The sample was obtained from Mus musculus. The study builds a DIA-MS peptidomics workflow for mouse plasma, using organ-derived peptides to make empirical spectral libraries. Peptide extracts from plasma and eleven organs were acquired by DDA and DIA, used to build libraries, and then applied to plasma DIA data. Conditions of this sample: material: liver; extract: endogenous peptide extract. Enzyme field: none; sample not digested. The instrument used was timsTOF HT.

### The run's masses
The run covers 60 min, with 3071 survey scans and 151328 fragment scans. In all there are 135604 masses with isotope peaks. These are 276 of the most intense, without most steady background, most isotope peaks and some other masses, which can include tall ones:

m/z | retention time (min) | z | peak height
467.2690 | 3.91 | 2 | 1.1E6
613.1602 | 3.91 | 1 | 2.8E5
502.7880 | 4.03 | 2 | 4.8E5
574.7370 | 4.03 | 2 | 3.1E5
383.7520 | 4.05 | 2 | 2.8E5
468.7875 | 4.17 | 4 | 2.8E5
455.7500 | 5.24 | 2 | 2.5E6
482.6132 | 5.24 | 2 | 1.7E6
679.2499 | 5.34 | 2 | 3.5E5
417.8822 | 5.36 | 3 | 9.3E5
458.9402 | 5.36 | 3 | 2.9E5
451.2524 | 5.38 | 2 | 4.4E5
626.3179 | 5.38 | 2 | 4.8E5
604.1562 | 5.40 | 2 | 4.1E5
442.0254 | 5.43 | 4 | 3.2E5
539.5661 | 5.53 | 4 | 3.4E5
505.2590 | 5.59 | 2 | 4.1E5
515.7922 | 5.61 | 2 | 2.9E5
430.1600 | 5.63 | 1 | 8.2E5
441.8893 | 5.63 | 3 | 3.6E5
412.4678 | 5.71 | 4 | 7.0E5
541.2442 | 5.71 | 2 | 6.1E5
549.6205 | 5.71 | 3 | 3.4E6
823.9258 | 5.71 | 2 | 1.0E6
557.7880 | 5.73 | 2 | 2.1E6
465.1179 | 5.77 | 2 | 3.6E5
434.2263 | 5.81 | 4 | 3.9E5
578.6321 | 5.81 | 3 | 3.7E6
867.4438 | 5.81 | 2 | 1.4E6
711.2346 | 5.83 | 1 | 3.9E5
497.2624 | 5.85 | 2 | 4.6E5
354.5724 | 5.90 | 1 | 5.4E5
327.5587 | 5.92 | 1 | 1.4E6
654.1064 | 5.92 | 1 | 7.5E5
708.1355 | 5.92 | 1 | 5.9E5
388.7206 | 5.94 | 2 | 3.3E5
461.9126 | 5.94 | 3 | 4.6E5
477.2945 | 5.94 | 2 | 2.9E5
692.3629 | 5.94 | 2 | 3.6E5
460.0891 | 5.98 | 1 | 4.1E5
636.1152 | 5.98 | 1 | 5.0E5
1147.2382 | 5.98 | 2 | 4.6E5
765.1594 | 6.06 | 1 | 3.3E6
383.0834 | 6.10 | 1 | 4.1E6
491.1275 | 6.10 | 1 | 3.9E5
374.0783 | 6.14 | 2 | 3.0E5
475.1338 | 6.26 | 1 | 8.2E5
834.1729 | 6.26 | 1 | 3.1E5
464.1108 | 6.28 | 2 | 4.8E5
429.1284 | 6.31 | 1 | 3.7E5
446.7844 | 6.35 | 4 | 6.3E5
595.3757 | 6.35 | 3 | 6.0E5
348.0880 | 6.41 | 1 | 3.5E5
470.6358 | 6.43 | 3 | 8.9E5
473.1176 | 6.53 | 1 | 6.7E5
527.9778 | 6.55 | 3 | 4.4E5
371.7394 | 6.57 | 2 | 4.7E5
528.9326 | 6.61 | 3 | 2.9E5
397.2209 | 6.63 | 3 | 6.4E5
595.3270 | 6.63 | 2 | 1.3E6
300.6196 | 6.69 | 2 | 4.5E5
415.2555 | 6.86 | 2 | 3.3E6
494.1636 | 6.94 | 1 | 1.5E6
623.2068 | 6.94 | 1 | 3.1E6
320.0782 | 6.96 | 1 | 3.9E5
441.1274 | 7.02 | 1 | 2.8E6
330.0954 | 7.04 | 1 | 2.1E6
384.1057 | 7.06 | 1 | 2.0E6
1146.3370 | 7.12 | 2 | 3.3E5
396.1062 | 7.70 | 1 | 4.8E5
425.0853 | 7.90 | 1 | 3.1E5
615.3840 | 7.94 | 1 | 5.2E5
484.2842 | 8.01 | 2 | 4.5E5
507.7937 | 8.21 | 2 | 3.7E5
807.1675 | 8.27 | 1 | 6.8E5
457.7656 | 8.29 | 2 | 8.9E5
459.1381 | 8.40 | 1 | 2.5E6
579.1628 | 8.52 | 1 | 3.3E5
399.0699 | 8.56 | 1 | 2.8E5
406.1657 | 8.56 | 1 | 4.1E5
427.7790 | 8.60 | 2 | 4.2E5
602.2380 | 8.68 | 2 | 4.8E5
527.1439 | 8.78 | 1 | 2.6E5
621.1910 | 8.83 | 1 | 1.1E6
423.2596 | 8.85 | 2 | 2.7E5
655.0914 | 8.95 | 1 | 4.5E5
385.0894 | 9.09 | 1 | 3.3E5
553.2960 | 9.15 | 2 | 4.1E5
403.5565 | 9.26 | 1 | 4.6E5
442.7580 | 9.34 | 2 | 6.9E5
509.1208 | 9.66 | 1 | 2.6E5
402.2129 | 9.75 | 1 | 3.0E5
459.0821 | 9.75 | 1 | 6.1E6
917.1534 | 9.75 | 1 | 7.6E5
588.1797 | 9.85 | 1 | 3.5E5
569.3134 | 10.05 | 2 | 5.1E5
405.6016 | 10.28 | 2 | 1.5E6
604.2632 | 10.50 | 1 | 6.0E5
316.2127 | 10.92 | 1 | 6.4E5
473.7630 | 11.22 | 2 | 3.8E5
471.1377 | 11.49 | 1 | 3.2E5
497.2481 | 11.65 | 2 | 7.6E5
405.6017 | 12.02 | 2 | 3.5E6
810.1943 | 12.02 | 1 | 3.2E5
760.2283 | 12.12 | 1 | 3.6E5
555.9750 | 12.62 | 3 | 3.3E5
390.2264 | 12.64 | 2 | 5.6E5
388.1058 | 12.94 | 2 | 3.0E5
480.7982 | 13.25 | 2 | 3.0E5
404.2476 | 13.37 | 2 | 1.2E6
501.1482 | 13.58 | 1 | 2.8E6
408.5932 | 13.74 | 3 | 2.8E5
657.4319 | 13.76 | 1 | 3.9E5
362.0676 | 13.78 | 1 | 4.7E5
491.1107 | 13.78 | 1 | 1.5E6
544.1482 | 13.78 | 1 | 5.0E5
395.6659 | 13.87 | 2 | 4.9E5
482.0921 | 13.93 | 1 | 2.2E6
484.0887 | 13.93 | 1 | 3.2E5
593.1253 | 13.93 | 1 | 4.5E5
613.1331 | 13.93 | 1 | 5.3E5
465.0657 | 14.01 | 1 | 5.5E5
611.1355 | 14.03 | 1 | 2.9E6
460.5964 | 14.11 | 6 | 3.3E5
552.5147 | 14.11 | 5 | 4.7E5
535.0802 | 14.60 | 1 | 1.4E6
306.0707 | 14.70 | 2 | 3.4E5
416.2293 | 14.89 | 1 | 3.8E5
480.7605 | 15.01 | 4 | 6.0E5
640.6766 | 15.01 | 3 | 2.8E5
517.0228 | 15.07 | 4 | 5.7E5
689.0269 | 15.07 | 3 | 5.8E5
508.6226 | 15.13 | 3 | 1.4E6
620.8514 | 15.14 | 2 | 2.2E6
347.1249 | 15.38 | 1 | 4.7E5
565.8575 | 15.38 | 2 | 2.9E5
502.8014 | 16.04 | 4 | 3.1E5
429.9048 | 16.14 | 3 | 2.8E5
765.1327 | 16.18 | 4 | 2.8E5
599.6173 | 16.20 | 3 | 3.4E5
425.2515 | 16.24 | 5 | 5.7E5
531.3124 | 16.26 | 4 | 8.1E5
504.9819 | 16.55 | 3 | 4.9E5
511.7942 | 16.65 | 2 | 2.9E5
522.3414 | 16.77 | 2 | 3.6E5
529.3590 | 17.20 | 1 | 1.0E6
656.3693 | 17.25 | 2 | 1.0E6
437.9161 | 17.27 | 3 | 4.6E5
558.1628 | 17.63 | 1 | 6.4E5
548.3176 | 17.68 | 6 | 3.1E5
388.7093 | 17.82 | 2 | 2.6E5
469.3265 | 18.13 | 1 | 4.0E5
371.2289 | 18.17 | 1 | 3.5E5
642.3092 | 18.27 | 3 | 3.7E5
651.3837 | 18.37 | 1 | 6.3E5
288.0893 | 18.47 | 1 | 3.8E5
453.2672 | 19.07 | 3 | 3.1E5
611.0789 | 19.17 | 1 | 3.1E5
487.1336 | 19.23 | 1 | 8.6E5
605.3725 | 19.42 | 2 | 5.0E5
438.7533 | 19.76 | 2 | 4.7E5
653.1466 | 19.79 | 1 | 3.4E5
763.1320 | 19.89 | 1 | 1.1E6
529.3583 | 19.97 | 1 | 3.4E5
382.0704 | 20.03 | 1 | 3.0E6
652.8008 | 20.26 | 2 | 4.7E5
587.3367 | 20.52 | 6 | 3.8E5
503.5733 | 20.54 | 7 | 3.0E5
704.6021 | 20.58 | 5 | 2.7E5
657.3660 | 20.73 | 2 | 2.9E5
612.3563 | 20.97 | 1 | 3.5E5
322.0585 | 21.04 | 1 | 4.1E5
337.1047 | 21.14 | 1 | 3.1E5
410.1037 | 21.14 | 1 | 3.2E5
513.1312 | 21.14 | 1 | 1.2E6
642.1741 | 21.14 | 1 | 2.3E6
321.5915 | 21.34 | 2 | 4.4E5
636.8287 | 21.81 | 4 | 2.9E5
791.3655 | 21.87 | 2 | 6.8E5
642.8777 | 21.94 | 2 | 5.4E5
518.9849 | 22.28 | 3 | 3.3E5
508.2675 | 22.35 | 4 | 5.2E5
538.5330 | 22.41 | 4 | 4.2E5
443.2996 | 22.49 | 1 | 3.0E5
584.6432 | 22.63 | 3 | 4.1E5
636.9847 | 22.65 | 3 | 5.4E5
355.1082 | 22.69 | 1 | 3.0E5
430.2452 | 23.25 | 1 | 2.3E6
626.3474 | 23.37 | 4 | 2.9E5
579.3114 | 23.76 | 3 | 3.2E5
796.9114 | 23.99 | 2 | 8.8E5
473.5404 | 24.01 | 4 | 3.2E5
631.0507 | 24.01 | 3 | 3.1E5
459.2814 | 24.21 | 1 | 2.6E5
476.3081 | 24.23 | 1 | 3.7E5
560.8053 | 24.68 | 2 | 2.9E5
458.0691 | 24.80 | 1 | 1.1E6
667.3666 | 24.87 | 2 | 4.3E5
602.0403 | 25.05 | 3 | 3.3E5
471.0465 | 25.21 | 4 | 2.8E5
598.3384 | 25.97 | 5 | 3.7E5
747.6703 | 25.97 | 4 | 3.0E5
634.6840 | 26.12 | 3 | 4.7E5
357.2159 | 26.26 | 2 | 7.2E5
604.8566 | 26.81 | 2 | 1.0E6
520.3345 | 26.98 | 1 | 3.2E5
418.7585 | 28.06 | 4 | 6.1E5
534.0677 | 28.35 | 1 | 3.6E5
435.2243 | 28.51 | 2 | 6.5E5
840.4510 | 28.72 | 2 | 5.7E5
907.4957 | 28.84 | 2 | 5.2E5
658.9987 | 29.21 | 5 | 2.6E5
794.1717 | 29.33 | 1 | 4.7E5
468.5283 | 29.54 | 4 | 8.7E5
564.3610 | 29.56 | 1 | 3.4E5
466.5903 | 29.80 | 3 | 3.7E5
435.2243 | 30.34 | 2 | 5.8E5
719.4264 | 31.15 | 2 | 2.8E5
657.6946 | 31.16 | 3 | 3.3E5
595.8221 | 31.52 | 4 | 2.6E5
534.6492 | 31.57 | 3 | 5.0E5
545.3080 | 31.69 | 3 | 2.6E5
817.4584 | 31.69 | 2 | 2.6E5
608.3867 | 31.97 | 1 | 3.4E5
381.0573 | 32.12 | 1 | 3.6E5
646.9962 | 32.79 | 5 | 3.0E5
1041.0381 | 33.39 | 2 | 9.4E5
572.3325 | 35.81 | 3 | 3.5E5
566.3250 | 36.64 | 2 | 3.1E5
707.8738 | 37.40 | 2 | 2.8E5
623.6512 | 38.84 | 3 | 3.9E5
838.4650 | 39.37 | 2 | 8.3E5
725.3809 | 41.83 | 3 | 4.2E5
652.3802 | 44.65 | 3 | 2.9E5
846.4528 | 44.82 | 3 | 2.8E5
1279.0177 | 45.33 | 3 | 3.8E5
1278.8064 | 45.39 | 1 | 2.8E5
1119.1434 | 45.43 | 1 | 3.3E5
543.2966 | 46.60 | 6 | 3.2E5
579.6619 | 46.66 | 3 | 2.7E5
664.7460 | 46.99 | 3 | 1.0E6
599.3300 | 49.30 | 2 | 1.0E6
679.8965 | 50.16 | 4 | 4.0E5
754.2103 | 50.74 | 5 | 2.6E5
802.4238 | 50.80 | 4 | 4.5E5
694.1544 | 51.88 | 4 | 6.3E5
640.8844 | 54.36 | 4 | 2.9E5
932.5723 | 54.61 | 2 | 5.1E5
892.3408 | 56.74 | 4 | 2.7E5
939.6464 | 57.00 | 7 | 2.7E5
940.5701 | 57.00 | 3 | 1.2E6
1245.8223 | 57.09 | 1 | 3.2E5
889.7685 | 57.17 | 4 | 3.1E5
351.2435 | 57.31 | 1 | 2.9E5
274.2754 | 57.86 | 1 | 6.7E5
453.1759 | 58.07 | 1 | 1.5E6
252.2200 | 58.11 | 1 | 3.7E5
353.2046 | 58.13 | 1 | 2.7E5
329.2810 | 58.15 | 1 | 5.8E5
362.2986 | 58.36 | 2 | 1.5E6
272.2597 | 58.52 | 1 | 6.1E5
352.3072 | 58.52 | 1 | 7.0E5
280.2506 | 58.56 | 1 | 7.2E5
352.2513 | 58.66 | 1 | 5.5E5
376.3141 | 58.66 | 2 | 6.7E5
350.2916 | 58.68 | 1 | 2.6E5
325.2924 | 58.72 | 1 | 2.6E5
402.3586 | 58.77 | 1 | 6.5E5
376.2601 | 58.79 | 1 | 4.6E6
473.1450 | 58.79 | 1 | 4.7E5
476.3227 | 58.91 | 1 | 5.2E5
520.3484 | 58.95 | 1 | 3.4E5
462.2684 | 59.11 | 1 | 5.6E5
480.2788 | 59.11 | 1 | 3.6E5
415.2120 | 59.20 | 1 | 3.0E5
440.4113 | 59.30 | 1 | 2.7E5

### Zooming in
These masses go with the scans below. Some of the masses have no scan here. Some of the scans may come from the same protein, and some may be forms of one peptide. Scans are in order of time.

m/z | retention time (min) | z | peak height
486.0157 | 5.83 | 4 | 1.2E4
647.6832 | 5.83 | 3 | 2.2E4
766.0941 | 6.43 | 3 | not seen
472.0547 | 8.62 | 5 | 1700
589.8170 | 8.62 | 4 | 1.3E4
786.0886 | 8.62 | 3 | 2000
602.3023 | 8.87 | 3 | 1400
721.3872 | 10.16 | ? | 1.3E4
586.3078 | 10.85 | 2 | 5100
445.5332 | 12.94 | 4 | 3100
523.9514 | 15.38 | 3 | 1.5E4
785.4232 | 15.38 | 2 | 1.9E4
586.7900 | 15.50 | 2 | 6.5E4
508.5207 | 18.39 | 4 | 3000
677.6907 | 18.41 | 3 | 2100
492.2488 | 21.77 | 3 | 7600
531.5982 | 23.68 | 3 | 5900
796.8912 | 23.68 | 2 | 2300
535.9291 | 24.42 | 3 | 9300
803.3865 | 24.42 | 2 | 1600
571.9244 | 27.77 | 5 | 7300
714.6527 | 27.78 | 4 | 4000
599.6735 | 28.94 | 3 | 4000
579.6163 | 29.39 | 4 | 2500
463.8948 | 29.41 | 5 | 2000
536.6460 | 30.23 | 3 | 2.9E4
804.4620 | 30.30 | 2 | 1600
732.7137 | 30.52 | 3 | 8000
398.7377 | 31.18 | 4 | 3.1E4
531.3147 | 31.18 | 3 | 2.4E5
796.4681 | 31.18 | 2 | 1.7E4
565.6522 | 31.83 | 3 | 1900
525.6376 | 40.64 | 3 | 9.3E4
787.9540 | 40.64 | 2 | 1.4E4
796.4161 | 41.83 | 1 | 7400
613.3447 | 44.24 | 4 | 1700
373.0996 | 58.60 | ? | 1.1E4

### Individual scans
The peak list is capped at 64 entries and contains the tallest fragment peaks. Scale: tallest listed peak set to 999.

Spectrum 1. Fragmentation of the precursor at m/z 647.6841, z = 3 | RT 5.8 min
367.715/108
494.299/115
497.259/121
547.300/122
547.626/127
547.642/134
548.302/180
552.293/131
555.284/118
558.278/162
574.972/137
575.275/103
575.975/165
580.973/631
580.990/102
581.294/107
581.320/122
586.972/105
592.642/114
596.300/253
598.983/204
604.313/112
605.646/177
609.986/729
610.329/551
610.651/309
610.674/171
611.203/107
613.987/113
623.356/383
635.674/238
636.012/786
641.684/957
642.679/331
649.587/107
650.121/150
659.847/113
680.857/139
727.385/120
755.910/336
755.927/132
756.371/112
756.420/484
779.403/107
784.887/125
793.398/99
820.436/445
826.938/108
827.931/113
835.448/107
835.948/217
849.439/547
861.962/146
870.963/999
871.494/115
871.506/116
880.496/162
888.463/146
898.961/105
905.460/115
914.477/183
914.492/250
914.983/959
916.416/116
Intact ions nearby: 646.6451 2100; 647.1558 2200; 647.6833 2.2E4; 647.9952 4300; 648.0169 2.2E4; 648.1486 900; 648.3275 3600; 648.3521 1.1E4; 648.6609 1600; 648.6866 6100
Assignments: y5 = 623.356 | y7 +EK = 880.496 | y13++ = 755.910 | y14++ +E = 820.436 | y15++ +T = 870.963 | y15+++ = 580.973 | y16++ +S = 914.477 | y16+++ = 609.986 | b12++ = 659.847 | b15++ +ELH = 849.439 | y6-NH3++ = 367.715 | y15-H2O++ = 861.962 | b9-NH3 = 916.416 | prec-H2O+++ = 641.684
Likeliest peptide: LSTESEKSAKEKELHPK (confidence 99%)
Protein: NADH dehydrogenase [ubiquinone] flavoprotein 3, mitochondrial (Ndufv3, Q8BK30)

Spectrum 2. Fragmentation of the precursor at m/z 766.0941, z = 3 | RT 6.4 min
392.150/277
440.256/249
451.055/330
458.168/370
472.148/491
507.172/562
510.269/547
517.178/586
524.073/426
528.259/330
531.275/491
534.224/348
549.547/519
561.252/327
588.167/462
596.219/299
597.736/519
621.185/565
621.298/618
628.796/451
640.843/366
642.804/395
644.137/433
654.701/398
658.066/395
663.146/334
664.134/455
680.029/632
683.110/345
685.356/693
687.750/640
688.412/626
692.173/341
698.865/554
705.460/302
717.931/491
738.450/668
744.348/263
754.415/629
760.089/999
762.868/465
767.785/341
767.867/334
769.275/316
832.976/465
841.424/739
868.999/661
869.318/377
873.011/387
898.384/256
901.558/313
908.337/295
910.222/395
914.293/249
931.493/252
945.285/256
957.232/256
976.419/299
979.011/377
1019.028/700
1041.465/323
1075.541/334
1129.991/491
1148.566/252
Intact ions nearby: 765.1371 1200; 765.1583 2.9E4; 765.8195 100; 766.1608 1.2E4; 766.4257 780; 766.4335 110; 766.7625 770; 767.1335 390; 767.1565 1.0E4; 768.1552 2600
Assignments: y14++ = 832.976 | b5 = 561.252 | b12++ = 698.865 | b18++ = 1019.028 | prec-H2O+++ = 760.089
Likeliest peptide: ESEKSAKEKELHPKTQSVLK (confidence 60%)
Protein: NADH dehydrogenase [ubiquinone] flavoprotein 3, mitochondrial (Ndufv3, Q8BK30), if the peptide is right

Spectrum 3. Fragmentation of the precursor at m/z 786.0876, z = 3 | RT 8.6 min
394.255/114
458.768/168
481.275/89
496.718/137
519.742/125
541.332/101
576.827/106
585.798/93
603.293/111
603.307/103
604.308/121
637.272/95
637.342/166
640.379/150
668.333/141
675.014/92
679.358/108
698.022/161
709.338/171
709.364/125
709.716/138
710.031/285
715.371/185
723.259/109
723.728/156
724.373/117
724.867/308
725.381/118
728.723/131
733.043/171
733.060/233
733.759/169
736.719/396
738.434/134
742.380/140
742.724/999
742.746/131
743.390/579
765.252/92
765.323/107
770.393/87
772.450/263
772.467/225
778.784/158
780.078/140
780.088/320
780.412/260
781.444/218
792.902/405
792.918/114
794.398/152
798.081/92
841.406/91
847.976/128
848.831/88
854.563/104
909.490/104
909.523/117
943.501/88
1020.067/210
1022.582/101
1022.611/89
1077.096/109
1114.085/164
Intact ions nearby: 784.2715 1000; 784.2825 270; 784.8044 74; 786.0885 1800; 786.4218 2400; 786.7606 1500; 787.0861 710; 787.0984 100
Assignments: y7 = 772.467 | y8 +H = 909.523 | y9 +L = 1022.611 | y11++ +KE = 640.379 | y15++ = 847.976 | y18++ +SEK = 1020.067 | b11++ = 603.307 | b13++ +EL = 724.373 | b14++ +H = 792.902 | b13-H2O++ = 715.371 | prec-H2O+++ = 780.078 | prec-NH3+++ = 780.412
Likeliest peptide: STESEKSAKEKELHPKTQSVL (confidence 90%)
Protein: NADH dehydrogenase [ubiquinone] flavoprotein 3, mitochondrial (Ndufv3, Q8BK30)

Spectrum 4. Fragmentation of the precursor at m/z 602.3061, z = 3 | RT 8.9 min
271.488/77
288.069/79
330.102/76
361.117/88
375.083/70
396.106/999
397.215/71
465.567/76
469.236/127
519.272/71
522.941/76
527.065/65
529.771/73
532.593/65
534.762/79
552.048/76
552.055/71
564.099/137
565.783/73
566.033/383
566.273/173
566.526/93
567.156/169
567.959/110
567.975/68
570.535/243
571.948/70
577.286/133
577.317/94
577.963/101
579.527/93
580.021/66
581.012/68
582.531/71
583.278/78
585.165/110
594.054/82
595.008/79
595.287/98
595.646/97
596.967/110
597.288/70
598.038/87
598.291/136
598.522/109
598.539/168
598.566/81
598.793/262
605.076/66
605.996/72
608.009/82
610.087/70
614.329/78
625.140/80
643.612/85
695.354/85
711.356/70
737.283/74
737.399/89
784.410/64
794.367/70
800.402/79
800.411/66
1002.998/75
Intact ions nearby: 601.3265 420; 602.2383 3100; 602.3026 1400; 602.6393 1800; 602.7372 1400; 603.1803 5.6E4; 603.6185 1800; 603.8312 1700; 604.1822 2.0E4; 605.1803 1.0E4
Assignments: y6 = 737.399 | b7 = 800.402 | b8++ +H = 469.236 | b9++ +M = 534.762 | b10++ +K = 598.793 | y13-NH3++ = 794.367
Likeliest peptide: VTRAAWDHMKKQNYG (confidence 90%)
Protein: Peroxisomal multifunctional enzyme type 2 (Hsd17b4, P51660)

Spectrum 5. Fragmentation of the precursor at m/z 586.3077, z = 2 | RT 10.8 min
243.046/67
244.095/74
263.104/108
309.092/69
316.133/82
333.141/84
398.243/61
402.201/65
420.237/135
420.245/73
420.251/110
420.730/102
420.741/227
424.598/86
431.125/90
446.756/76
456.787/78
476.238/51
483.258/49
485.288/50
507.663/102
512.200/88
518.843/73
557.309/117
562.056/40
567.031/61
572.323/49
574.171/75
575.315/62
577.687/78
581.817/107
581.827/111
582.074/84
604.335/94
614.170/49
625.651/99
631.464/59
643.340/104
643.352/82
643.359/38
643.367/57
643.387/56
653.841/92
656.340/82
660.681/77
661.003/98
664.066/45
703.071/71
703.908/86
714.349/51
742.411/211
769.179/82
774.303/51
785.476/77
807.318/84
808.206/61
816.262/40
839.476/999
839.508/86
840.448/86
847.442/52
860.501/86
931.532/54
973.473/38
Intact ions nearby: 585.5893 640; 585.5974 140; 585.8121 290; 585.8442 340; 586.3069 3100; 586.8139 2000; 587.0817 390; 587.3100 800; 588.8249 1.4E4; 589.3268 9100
Assignments: y4 = 485.288 | y5 +S = 572.323 | y6 +A = 643.352 | y7 +V = 742.411 | y8 +P = 839.476 | y8++ = 420.237 | b4 = 333.141 | y9-H2O++ = 446.756 | b3-H2O = 244.095
Likeliest peptide: SSSAPVASPNVR (confidence 90%)
Protein: Pyruvate carboxylase, mitochondrial (Pc, Q05920)

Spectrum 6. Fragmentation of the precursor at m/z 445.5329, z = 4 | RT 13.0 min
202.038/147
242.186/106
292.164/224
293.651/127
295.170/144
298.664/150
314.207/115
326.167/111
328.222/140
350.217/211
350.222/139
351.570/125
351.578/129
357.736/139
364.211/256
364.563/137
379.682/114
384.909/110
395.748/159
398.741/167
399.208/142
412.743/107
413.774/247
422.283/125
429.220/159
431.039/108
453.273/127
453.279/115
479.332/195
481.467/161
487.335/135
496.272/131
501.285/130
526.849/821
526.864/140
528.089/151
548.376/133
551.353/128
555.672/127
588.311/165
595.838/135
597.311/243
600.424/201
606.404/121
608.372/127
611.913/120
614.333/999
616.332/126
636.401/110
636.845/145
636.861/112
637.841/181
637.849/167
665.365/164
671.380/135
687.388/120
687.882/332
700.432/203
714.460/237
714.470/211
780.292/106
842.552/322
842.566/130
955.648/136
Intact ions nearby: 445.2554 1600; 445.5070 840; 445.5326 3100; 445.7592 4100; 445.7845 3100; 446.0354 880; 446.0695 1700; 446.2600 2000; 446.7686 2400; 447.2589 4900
Assignments: y4 = 487.335 | y5 +I = 600.424 | y6 +N = 714.460 | y6++ = 357.736 | y7 +K = 842.552 | y8 +L = 955.648 | y9++ +P = 526.849 | y9+++ = 351.570 | y11++ +GI = 611.913 | b5 = 429.220 | b7 +KG = 614.333 | b8++ +I = 364.211 | b9++ +P = 412.743 | b7-NH3 = 597.311 | b7-H2O++ = 298.664 | internal PLKN = 453.279
Likeliest peptide: ARGGSKGIPLKNIKRLA (confidence 99%)
Protein: N-acylneuraminate cytidylyltransferase (Cmas, Q99KK2)

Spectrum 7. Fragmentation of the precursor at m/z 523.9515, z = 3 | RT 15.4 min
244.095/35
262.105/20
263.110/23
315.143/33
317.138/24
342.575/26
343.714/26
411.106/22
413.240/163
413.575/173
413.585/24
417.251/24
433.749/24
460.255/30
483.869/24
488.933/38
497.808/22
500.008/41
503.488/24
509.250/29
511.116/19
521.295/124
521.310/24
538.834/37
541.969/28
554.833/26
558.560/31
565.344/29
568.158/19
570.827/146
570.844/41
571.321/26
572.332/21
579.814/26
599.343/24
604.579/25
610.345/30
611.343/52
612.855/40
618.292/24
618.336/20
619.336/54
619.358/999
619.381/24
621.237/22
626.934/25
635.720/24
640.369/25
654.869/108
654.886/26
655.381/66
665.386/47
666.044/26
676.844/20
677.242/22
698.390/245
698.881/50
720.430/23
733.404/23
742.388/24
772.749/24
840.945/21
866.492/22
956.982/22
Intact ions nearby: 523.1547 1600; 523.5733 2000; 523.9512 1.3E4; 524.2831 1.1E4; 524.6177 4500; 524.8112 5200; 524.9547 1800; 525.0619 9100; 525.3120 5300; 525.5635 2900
Assignments: y3 +RLE = 417.251 | y9++ = 521.295 | y10++ +V = 570.827 | y11++ +P = 619.358 | y12++ +A = 654.869 | y13++ +S = 698.390 | b3 +SSS = 262.105 | y5-NH3 = 655.381 | y7-NH3 = 866.492 | y7-NH3++ = 433.749 | y11-H2O++ = 610.345 | y14-NH3++ = 733.404 | b3-H2O = 244.095
Likeliest peptide: SSSAPVASPNVRRLE (confidence 90%)
Protein: Pyruvate carboxylase, mitochondrial (Pc, Q05920)

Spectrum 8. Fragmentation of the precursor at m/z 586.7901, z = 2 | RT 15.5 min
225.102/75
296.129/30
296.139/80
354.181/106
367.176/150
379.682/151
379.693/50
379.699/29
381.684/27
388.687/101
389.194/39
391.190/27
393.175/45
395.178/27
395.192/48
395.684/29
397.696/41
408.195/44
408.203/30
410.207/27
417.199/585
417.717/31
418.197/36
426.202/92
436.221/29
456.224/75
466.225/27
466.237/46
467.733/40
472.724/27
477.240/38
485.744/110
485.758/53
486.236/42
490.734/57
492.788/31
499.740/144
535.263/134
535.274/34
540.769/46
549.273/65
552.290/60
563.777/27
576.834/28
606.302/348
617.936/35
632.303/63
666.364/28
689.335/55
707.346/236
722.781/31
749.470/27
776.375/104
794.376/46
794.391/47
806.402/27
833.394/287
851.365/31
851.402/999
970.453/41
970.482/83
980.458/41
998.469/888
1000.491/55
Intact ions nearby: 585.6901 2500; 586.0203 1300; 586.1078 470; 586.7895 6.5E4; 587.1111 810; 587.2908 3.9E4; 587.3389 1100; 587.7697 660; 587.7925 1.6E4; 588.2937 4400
Assignments: y5 = 466.225 | y9 = 806.402 | b2 +SH = 225.102 | b3 +A = 296.139 | b4 +A = 367.176 | b6 +PA = 535.263 | b7 +A = 606.302 | b8 +T = 707.346 | b8++ = 354.181 | b9 +S = 794.376 | b9++ = 397.696 | b10 +G = 851.402 | b10++ = 426.202 | b11 +F = 998.469 | b11++ = 499.740 | b12++ +V = 549.273 | b8-H2O = 689.335 | b9-H2O = 776.375 | b9-H2O++ = 388.687 | b10-H2O = 833.394 | b10-H2O++ = 417.199 | b11-H2O = 980.458 | b11-H2O++ = 490.734 | a11 = 970.482 | internal TSGF = 393.175
Likeliest peptide: SHAAPAATSGFVG (confidence 99%)
Protein: Peroxisomal multifunctional enzyme type 2 (Hsd17b4, P51660)

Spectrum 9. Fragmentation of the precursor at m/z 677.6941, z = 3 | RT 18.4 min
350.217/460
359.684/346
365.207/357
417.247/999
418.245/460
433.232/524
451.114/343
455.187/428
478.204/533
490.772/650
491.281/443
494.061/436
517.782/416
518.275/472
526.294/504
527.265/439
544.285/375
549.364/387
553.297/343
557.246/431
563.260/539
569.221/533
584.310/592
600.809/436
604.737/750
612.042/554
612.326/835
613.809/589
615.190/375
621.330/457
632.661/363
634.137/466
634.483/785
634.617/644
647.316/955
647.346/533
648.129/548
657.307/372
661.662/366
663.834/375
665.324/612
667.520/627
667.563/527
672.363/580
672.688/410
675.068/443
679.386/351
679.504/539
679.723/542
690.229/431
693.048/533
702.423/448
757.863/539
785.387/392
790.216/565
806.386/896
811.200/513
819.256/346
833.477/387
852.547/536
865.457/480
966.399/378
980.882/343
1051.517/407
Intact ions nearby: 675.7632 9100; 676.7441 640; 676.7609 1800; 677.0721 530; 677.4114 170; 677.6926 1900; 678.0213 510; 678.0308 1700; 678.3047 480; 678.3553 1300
Assignments: y7 = 865.457 | y7++ = 433.232 | y9 +AD = 1051.517 | y11++ +QF = 663.834 | b3 +ARH = 365.207 | b7 = 833.477 | b7++ = 417.247 | b8++ +F = 490.772 | b9++ +A = 526.294 | b9-NH3++ = 517.782
Likeliest peptide: ARHVLQQFADNDVSRFK (confidence 90%)
Protein: Peroxisomal multifunctional enzyme type 2 (Hsd17b4, P51660)

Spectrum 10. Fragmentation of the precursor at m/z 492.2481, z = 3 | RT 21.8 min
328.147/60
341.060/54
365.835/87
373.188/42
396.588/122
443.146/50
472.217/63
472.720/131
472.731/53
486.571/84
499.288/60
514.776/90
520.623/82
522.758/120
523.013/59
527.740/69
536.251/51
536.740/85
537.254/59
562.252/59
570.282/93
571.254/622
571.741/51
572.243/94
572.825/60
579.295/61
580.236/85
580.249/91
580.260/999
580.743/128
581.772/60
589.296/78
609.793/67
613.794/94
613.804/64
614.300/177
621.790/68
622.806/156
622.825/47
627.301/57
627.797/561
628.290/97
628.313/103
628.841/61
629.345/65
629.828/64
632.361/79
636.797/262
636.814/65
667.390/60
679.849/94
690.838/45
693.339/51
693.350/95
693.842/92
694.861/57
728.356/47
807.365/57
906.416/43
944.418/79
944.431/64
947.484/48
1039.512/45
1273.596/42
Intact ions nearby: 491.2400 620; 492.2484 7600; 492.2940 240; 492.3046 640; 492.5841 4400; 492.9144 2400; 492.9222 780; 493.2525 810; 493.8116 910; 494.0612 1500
Assignments: y11++ = 629.828 | b7 = 807.365 | b8 +H = 944.418 | b8++ = 472.720 | b9++ +Q = 536.740 | b10++ +S = 580.260 | b11++ +L = 636.797 | b12++ +L = 693.350 | b9-H2O++ = 527.740 | b10-H2O++ = 571.254 | b10-NH3++ = 571.741 | b11-H2O++ = 627.797 | b11-NH3++ = 628.290 | prec-NH3+++ = 486.571
Likeliest peptide: DTTFRDAHQSLLA (confidence 99%)
Protein: Pyruvate carboxylase, mitochondrial (Pc, Q05920)

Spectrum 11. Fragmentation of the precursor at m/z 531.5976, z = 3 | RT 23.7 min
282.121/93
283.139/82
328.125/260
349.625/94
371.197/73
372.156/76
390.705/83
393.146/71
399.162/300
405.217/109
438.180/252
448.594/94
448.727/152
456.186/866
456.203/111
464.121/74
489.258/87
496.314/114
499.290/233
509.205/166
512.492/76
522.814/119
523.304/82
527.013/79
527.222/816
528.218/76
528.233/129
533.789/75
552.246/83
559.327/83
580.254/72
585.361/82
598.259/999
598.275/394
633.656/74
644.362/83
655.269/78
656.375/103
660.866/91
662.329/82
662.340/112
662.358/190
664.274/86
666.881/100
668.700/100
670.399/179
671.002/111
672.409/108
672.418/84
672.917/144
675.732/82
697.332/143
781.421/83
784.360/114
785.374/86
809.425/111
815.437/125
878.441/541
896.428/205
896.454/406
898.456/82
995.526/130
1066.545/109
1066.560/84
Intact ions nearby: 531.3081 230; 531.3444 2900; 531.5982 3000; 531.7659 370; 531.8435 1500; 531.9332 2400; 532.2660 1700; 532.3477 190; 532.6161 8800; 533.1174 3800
Assignments: y3 +GDH = 328.125 | y4 +A = 399.162 | y5 +G = 456.186 | y6 +A = 527.222 | y7 +A = 598.259 | y8 +V = 697.332 | y9 +S = 784.360 | b4 = 499.290 | b5 +Y = 662.358 | b6 +F = 809.425 | b6++ = 405.217 | b7 +S = 896.454 | b7++ = 448.727 | b8 +V = 995.526 | b9 +A = 1066.560 | b9++ = 533.789 | y5-H2O = 438.180 | y6-H2O = 509.205 | y7-H2O = 580.254 | b7-H2O = 878.441 | b8-H2O++ = 489.258 | internal LQE = 371.197
Likeliest peptide: KLQEYFSVAAGAGDH (confidence 99%)
Protein: Inosine triphosphate pyrophosphatase (Itpa, Q9D892)

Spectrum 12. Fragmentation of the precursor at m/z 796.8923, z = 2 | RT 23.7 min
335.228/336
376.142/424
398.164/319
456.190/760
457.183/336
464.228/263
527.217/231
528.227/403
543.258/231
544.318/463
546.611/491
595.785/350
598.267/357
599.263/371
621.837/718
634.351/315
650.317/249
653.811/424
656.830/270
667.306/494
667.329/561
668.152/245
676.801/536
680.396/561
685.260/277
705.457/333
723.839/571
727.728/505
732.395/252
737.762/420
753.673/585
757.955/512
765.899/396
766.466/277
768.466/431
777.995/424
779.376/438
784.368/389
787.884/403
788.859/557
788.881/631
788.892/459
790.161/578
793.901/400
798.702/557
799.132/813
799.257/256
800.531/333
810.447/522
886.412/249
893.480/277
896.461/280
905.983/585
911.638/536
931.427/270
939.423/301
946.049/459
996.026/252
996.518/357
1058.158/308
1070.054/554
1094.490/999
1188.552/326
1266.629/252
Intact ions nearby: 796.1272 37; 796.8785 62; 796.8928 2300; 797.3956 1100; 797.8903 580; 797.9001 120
Same neutral mass as scan 11, in a different charge state and at about the same time. Shared peaks include scan 11's b7, y5, y6, y7 and y9.
Assignments: y5 = 456.190 | y6 +A = 527.217 | y7 +A = 598.267 | y9 +SV = 784.368 | y10 +F = 931.427 | y11 +Y = 1094.490 | b7 = 896.461 | y13-H2O++ = 667.306 | y14-H2O++ = 723.839 | prec-H2O++ = 787.884
Likeliest peptide: KLQEYFSVAAGAGDH (confidence 99%)
Protein: Inosine triphosphate pyrophosphatase (Itpa, Q9D892)

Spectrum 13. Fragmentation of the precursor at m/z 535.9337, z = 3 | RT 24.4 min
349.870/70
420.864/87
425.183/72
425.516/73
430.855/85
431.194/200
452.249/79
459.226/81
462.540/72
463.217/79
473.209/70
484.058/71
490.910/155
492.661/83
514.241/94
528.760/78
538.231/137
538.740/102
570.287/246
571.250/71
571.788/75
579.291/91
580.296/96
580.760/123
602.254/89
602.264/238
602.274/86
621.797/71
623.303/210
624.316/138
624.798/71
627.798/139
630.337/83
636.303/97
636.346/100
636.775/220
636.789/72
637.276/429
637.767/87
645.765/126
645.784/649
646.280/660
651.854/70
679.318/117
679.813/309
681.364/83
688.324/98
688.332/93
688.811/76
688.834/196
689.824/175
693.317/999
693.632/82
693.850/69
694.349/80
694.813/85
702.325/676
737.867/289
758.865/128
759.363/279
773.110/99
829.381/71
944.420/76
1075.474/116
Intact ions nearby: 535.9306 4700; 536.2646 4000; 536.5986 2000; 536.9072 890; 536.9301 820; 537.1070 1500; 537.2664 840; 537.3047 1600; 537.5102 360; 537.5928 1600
Against scan 10, this peptide measures about 131.06 Da heavier. Shifted by that mass, divided by the ion's charge: scan 10's b8 to 1075.474 (b9 here), b9++ to 602.264 (b10++ here), b10++ to 645.784 (b11++ here), b11++ to 702.325 (b12++ here), b12++ to 758.865 (b13++ here).
Assignments: y13++ = 737.867 | b9 = 1075.474 | b9++ = 538.231 | b10++ +Q = 602.264 | b11++ +S = 645.784 | b12++ +L = 702.325 | b13++ +L = 758.865 | b7-H2O++ = 425.183 | b11-H2O++ = 636.775 | b11-NH3++ = 637.276 | b12-H2O++ = 693.317 | b11++ 13C = 646.280
Likeliest peptide: MDTTFRDAHQSLLA (confidence 90%)
Protein: Pyruvate carboxylase, mitochondrial (Pc, Q05920)

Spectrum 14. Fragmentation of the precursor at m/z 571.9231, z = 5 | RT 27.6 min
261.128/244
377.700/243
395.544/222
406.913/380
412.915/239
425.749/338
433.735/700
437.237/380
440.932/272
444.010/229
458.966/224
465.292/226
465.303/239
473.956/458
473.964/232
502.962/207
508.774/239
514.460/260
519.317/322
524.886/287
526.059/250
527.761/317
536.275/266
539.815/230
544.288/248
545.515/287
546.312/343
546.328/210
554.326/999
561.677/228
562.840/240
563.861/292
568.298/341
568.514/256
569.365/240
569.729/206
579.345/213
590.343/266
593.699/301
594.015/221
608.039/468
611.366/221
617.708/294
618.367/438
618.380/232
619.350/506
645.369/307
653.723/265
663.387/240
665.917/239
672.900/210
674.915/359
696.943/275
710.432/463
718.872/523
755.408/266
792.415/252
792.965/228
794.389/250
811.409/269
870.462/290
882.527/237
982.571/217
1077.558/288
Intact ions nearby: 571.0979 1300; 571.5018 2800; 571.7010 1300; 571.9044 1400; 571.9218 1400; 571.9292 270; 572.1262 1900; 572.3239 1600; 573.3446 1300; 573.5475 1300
Assignments: y6 = 755.408 | y9 +AHN = 1077.558 | y12++ +PYV = 718.872 | b7++ = 433.735 | b9++ +LK = 554.326 | b10++ +K = 618.367 | b11++ +I = 674.915 | b12++ +A = 710.432 | b12+++ = 473.956 | b11-H2O++ = 665.917 | prec-NH3^5 = 568.514
Likeliest peptide: TRVRTHDLKKIAPYVAHNFNKLFS (confidence 90%)
Protein: Pyruvate carboxylase, mitochondrial (Pc, Q05920)

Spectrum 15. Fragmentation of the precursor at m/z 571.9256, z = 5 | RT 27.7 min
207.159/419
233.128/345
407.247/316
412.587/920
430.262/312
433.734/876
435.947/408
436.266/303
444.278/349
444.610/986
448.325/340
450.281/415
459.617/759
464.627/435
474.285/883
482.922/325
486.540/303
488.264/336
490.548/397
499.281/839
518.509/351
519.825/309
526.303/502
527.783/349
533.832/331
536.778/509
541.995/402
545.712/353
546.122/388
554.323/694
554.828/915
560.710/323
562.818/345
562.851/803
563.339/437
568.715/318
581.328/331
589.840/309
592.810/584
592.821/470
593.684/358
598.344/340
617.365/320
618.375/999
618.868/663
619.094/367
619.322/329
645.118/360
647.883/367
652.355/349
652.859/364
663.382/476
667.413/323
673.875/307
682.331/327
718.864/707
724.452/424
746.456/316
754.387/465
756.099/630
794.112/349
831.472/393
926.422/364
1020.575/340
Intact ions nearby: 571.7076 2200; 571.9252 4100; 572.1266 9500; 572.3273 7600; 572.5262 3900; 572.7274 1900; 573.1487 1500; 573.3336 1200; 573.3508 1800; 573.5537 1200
The same precursor as scan 14 and at about the same time. Recurring here: scan 14's b7++, b9++, b10++ and y12++.
Assignments: y12++ = 718.864 | y13++ +A = 754.387 | b7++ = 433.734 | b9++ +LK = 554.323 | b10++ +K = 618.375 | b10+++ = 412.587 | b11+++ +I = 450.281 | b15+++ = 593.684 | b16+++ +A = 617.365 | b14-H2O++ = 831.472 | internal PYVAHN = 682.331 | b9++ 13C = 554.828
Likeliest peptide: TRVRTHDLKKIAPYVAHNFNKLFS (confidence 90%)
Protein: Pyruvate carboxylase, mitochondrial (Pc, Q05920)

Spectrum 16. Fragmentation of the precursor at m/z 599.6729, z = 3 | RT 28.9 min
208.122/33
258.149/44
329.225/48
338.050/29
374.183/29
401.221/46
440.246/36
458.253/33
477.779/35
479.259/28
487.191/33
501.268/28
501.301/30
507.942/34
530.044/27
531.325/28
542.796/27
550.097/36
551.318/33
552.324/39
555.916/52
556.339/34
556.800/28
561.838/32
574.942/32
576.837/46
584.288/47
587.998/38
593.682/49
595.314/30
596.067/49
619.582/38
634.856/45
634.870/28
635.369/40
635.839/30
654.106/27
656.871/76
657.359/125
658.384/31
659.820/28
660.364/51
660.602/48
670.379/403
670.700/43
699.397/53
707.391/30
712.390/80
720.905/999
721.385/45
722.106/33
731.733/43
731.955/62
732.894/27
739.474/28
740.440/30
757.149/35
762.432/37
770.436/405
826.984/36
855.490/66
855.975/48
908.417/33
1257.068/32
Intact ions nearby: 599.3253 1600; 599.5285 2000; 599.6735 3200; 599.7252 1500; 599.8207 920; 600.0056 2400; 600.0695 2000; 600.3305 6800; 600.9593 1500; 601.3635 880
Assignments: y4 = 595.314 | y8++ = 542.796 | y10++ +AL = 634.856 | y11++ +A = 670.379 | y12++ +T = 720.905 | y13++ +V = 770.436 | y14++ +L = 826.984 | y15++ +G = 855.490 | b3 +SGL = 258.149 | b5 +VT = 458.253 | y3-NH3++ = 208.122 | y12-NH3++ = 712.390 | b5-H2O = 440.246
Likeliest peptide: SGLVTAALYGRLYERK (confidence 99%)
Protein: Biotinidase (Btd, Q8CIF4)

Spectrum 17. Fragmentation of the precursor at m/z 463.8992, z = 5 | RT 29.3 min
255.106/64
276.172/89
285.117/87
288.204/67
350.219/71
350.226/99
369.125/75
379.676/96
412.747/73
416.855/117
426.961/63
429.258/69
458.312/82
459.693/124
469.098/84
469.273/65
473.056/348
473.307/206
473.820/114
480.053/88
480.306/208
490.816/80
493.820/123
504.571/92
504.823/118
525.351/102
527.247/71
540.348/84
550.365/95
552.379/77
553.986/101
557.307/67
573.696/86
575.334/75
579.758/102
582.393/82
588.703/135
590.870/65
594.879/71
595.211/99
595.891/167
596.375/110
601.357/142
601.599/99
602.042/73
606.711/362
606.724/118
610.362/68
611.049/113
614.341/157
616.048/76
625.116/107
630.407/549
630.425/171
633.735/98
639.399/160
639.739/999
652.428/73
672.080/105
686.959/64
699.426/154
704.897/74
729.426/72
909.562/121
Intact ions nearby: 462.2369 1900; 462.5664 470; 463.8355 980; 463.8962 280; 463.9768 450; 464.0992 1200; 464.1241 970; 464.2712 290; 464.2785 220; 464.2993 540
Assignments: b6 = 557.307 | b7 +G = 614.341 | b9++ +IP = 412.747 | b10++ +L = 469.273 | b18++ = 909.562 | b18+++ = 606.711 | b19+++ +V = 639.739 | b20+++ +P = 672.080
Likeliest peptide: ARGGSKGIPLKNIKRLAGVPLIG (confidence 85%)
Protein: N-acylneuraminate cytidylyltransferase (Cmas, Q99KK2)

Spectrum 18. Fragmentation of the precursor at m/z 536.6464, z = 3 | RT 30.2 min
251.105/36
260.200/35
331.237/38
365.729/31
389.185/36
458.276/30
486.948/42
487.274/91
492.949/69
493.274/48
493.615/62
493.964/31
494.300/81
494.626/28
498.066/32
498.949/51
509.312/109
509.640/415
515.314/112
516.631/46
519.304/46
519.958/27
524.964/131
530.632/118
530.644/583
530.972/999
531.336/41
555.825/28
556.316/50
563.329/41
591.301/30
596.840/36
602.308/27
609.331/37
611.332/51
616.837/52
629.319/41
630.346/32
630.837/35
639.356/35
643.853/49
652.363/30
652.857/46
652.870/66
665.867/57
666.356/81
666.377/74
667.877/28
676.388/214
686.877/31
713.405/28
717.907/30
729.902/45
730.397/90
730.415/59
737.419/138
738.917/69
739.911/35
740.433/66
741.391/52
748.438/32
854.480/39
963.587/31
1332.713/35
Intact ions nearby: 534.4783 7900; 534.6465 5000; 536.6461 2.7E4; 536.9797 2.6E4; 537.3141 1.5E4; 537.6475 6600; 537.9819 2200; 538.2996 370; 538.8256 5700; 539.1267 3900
Assignments: y2 +KL = 260.200 | y3 +A = 331.237 | y4 +Y = 494.300 | y5 +D = 609.331 | y6 +K = 737.419 | y8 +IL = 963.587 | y9++ +M[Oxidation] = 555.825 | y11++ +LQ = 676.388 | y12++ +K = 740.433 | y12+++ = 493.964 | b10++ = 639.356 | b12++ +AK = 738.917 | y10-NH3++ = 611.332 | y11-NH3++ = 667.877 | b6-NH3 = 741.391 | b7-NH3 = 854.480 | b10-H2O++ = 630.346 | b10-NH3++ = 630.837 | b11-H2O++ = 665.867 | b11-NH3++ = 666.356 | b12-H2O++ = 729.902 | b12-NH3++ = 730.397 | prec-CH4SO+++ = 515.314 | prec-H2O+++ = 530.644 | prec-NH3+++ = 530.972 | internal LQM[Oxidation] = 389.185
Likeliest peptide: QKLQM[Oxidation]ILKDYAKL (confidence 99%)
Protein: Peroxisomal multifunctional enzyme type 2 (Hsd17b4, P51660)

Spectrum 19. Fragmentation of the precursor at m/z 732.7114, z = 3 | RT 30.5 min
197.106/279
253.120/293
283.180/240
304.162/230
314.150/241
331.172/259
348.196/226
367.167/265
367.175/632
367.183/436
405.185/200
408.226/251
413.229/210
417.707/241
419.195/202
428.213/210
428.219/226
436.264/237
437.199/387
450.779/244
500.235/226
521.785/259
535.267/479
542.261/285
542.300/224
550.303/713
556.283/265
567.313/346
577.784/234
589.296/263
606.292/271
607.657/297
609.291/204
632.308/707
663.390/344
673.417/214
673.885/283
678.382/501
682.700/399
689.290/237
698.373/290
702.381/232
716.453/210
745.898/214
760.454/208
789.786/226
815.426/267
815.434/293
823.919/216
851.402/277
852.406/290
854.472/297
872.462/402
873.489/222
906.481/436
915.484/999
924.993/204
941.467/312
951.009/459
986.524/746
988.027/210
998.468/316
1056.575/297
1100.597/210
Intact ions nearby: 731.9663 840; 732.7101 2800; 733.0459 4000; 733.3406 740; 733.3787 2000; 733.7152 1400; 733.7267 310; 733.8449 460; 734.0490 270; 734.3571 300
Relative to scan 8, this peptide measures about 1023.55 Da heavier. Shared peaks include scan 8's b4, b6, b7, b10 and b11.
Assignments: y2 +FS = 253.120 | y4 +PS = 437.199 | y6 +KL = 678.382 | y7 +H = 815.434 | y7++ = 408.226 | y8 +G = 872.462 | y10++ +AV = 521.785 | y11++ +G = 550.303 | y19++ = 915.484 | y20++ +A = 951.009 | y21++ +A = 986.524 | b4 = 367.175 | b6 +PA = 535.267 | b7 +A = 606.292 | b10 +TSG = 851.402 | b11 +F = 998.468 | b13++ +VG = 577.784 | b18++ = 823.919 | y4-H2O = 419.195 | y8-NH3++ = 428.219 | y19-H2O++ = 906.481 | b18-NH3++ = 815.426 | a2 = 197.106 | internal PAATS = 428.213 | internal GHKL = 436.264 | b10 13C = 852.406
Likeliest peptide: SHAAPAATSGFVGAVGHKLPSFS (confidence 99%)
Protein: Peroxisomal multifunctional enzyme type 2 (Hsd17b4, P51660)

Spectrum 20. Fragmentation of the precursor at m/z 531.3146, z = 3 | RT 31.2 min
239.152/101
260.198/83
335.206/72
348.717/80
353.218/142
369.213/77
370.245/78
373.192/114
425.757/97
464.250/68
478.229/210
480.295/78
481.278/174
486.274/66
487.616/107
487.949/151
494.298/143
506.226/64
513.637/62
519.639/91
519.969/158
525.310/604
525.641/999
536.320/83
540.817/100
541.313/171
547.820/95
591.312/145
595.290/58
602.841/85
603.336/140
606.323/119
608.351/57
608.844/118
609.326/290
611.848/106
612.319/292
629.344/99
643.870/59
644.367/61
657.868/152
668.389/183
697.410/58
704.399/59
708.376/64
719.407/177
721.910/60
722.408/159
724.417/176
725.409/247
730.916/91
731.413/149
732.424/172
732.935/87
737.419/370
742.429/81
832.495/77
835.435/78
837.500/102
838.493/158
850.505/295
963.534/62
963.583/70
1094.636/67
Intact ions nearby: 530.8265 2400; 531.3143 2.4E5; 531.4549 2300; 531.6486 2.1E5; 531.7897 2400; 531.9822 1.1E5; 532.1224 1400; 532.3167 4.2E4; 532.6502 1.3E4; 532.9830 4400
Relative to scan 18, the neutral mass is about 16.00 Da lighter. Shared peaks include scan 18's y2, y4, y5, y6 and y8. Moved by the same mass, divided by the ion's charge: that scan's b12++ to 730.916, y9++ to 547.820, y11++ to 668.389.
Assignments: y2 +KL = 260.198 | y4 +YA = 494.298 | y5 +D = 609.326 | y6 +K = 737.419 | y6++ = 369.213 | y7 +L = 850.505 | y7++ = 425.757 | y8 +I = 963.583 | y9 +M = 1094.636 | y9++ = 547.820 | y10++ +Q = 611.848 | y11++ +L = 668.389 | b3 +QKL = 370.245 | b5 +QM = 629.344 | b6 +I = 742.429 | b12++ = 730.916 | y5-H2O = 591.312 | y6-H2O = 719.407 | y7-H2O = 832.495 | y10-H2O++ = 602.841 | y10-NH3++ = 603.336 | b2-H2O = 239.152 | b3-NH3 = 353.218 | b4-H2O = 480.295 | b4-NH3 = 481.278 | b5-NH3 = 612.319 | b6-H2O = 724.417 | b6-NH3 = 725.409 | b7-H2O = 837.500 | b7-NH3 = 838.493 | b9-H2O++ = 540.817 | b9-NH3++ = 541.313 | b11-H2O++ = 657.868 | b12-H2O++ = 721.910 | b12-NH3++ = 722.408 | prec-H2O+++ = 525.310 | prec-NH3+++ = 525.641 | internal LQM = 373.192 | internal KDYA = 478.229 | internal LQMI = 486.274 | b12++ 13C = 731.413
Likeliest peptide: QKLQMILKDYAKL (confidence 99%)
Protein: Peroxisomal multifunctional enzyme type 2 (Hsd17b4, P51660)

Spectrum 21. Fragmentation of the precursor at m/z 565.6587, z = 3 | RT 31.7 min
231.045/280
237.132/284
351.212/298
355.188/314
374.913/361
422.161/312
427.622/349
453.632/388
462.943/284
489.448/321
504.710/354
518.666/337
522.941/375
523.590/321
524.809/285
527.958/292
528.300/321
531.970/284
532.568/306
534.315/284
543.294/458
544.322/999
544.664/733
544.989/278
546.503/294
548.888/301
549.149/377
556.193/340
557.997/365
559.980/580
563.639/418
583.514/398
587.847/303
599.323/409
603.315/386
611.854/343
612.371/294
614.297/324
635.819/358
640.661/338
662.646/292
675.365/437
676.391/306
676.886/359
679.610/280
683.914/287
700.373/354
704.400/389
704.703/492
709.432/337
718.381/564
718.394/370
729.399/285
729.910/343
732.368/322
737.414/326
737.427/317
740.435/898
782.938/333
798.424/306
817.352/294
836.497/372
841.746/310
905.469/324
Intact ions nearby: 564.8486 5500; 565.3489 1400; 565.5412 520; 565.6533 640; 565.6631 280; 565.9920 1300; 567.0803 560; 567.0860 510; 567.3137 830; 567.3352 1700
Relative to scan 18, the neutral mass is about 87.04 Da heavier. Recurring here: that scan's y6, y11++ and y12++.
Assignments: y6 = 737.414 | y11++ = 676.391 | y12++ +K = 740.435 | b6 = 732.368 | b12++ = 718.381 | prec-CH4SO+++ = 544.322 | prec-NH3+++ = 559.980
Likeliest peptide: SQKLQM[Oxidation]ILKDYAKL (confidence 90%)
Protein: Peroxisomal multifunctional enzyme type 2 (Hsd17b4, P51660)

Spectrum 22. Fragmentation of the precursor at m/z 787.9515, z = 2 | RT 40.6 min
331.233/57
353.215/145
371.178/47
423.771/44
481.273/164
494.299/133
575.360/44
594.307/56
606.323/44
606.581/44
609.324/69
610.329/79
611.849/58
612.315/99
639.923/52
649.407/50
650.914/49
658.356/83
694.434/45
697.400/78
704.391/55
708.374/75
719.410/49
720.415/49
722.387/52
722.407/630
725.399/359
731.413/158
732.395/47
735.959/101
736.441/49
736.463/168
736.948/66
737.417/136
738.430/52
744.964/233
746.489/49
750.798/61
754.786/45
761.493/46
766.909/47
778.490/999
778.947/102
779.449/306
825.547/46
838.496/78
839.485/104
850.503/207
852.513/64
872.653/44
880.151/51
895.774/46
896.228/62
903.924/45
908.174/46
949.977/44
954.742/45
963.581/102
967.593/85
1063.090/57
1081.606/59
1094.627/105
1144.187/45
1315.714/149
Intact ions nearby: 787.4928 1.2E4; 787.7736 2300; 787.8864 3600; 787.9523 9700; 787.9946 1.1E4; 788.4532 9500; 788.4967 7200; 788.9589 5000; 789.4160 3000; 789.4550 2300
Against scan 20, this peptide measures about 17.03 Da lighter. The peaks in common include scan 20's y4, y5, y6, y7, y8, y9 and y10++. Moved by the same mass, divided by the ion's charge: that scan's b3 to 353.215, b5 to 612.315, b6 to 725.399, b12++ to 722.407.
Assignments: y3 +AKL = 331.233 | y4 +Y = 494.299 | y5 +D = 609.324 | y6 +K = 737.417 | y7 +L = 850.503 | y8 +I = 963.581 | y9 +M = 1094.627 | y10++ +Q = 611.849 | b3 +[Gln->pyro-Glu]-QKL = 353.215 | b4 +Q = 481.273 | b5 +M = 612.315 | b6 +I = 725.399 | b7 +L = 838.496 | b9 +KD = 1081.606 | b11 +YA = 1315.714 | b11++ = 658.356 | b12++ +K = 722.407 | y6-H2O = 719.410 | b5-H2O = 594.307 | b6-NH3 = 708.374 | prec-H2O++ = 778.947 | prec-NH3++ = 779.449
Likeliest peptide: [Gln->pyro-Glu]-QKLQMILKDYAKL (confidence 99%)
Protein: Peroxisomal multifunctional enzyme type 2 (Hsd17b4, P51660)

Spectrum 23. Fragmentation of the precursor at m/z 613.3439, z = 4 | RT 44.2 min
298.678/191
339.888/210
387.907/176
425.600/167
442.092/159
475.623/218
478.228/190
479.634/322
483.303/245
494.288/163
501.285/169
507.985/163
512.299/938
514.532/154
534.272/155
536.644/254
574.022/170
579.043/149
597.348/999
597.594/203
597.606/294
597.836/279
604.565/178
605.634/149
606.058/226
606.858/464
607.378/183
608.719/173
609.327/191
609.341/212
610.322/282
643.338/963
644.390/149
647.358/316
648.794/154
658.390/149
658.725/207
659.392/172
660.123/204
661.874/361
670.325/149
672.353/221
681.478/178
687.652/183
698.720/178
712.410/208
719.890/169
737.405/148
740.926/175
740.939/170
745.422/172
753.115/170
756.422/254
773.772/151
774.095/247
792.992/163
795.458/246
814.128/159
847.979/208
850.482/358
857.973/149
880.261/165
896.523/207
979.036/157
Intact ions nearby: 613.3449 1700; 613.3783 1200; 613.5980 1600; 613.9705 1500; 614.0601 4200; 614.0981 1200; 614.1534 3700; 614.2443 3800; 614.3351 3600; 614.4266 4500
Relative to scan 18, this peptide measures about 842.43 Da heavier. Shared peaks include scan 18's y4, y5 and y6.
Assignments: y4 = 494.288 | y5 +D = 609.327 | y6 +K = 737.405 | y13+++ = 536.644 | y14++ +S = 847.979 | b5 = 512.299 | b6 +M = 643.338 | b7 +L = 756.422 | b11++ = 606.858 | b17++ = 979.036 | b20+++ +YAK = 773.772 | y13-H2O++ = 795.458 | b11-H2O++ = 597.836 | b12-H2O++ = 661.874 | prec-CH4SO++++ = 597.348 | internal KDYA = 478.228 | prec-CH4SO++++ 13C = 597.594
Likeliest peptide: ARGNIMLSQKLQM[Oxidation]ILKDYAKL (confidence 90%)
Protein: Peroxisomal multifunctional enzyme type 2 (Hsd17b4, P51660)

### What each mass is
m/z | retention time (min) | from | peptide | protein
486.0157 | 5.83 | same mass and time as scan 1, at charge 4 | LSTESEKSAKEKELHPK | Ndufv3
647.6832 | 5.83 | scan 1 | LSTESEKSAKEKELHPK | Ndufv3
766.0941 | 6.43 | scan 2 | ESEKSAKEKELHPKTQSVLK (uncertain) | Ndufv3, if the peptide is right
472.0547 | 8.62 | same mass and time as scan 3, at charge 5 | STESEKSAKEKELHPKTQSVL | Ndufv3
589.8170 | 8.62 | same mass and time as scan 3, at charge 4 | STESEKSAKEKELHPKTQSVL | Ndufv3
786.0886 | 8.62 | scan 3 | STESEKSAKEKELHPKTQSVL | Ndufv3
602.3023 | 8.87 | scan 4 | VTRAAWDHMKKQNYG | Hsd17b4
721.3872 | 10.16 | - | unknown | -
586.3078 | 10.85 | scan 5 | SSSAPVASPNVR | Pc
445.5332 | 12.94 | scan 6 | ARGGSKGIPLKNIKRLA | Cmas
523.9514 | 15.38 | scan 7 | SSSAPVASPNVRRLE | Pc
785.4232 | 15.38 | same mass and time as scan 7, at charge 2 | SSSAPVASPNVRRLE | Pc
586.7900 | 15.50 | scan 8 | SHAAPAATSGFVG | Hsd17b4
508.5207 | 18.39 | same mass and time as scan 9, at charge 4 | ARHVLQQFADNDVSRFK | Hsd17b4
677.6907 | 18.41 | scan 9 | ARHVLQQFADNDVSRFK | Hsd17b4
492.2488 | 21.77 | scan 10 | DTTFRDAHQSLLA | Pc
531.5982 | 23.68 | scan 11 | KLQEYFSVAAGAGDH | Itpa
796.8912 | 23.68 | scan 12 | KLQEYFSVAAGAGDH | Itpa
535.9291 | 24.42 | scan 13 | MDTTFRDAHQSLLA | Pc
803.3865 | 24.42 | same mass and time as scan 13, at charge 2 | MDTTFRDAHQSLLA | Pc
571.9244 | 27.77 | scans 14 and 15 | TRVRTHDLKKIAPYVAHNFNKLFS | Pc
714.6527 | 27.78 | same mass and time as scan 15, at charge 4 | TRVRTHDLKKIAPYVAHNFNKLFS | Pc
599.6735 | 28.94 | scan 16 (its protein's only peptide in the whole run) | SGLVTAALYGRLYERK | Btd (rests on one peptide)
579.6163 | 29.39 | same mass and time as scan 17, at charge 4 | ARGGSKGIPLKNIKRLAGVPLIG | Cmas
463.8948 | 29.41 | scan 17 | ARGGSKGIPLKNIKRLAGVPLIG | Cmas
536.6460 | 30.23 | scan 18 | QKLQM[Oxidation]ILKDYAKL | Hsd17b4
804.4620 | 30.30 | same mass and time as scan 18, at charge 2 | QKLQM[Oxidation]ILKDYAKL | Hsd17b4
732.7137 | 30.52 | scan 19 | SHAAPAATSGFVGAVGHKLPSFS | Hsd17b4
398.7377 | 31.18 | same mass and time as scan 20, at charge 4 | QKLQMILKDYAKL | Hsd17b4
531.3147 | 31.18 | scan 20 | QKLQMILKDYAKL | Hsd17b4
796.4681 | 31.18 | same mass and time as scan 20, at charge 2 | QKLQMILKDYAKL | Hsd17b4
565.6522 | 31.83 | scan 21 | SQKLQM[Oxidation]ILKDYAKL | Hsd17b4
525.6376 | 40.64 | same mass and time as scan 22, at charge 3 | [Gln->pyro-Glu]-QKLQMILKDYAKL | Hsd17b4
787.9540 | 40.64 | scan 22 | [Gln->pyro-Glu]-QKLQMILKDYAKL | Hsd17b4
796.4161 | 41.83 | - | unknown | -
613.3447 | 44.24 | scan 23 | ARGNIMLSQKLQM[Oxidation]ILKDYAKL | Hsd17b4
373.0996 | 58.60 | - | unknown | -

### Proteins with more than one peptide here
- Scans 1 and 3: 2 peptides of NADH dehydrogenase [ubiquinone] flavoprotein 3, mitochondrial (Ndufv3, Q8BK30). These scans cover residues 35-56 of its 104 residues. Scan 2 may belong here too.
- Scans 4, 8, 9, 18, 19, 20, 21, 22 and 23: 7 peptides of Peroxisomal multifunctional enzyme type 2 (Hsd17b4, P51660). These scans cover residues 130-144, 313-335, 540-556 and 715-735 of its 735 residues.
- Scans 5, 7, 10, 13, 14 and 15: 5 peptides of Pyruvate carboxylase, mitochondrial (Pc, Q05920). These scans cover residues 19-33 and 566-603 of its 1178 residues.
- Scans 6 and 17: 2 peptides of N-acylneuraminate cytidylyltransferase (Cmas, Q99KK2). These scans cover residues 49-71 of its 432 residues.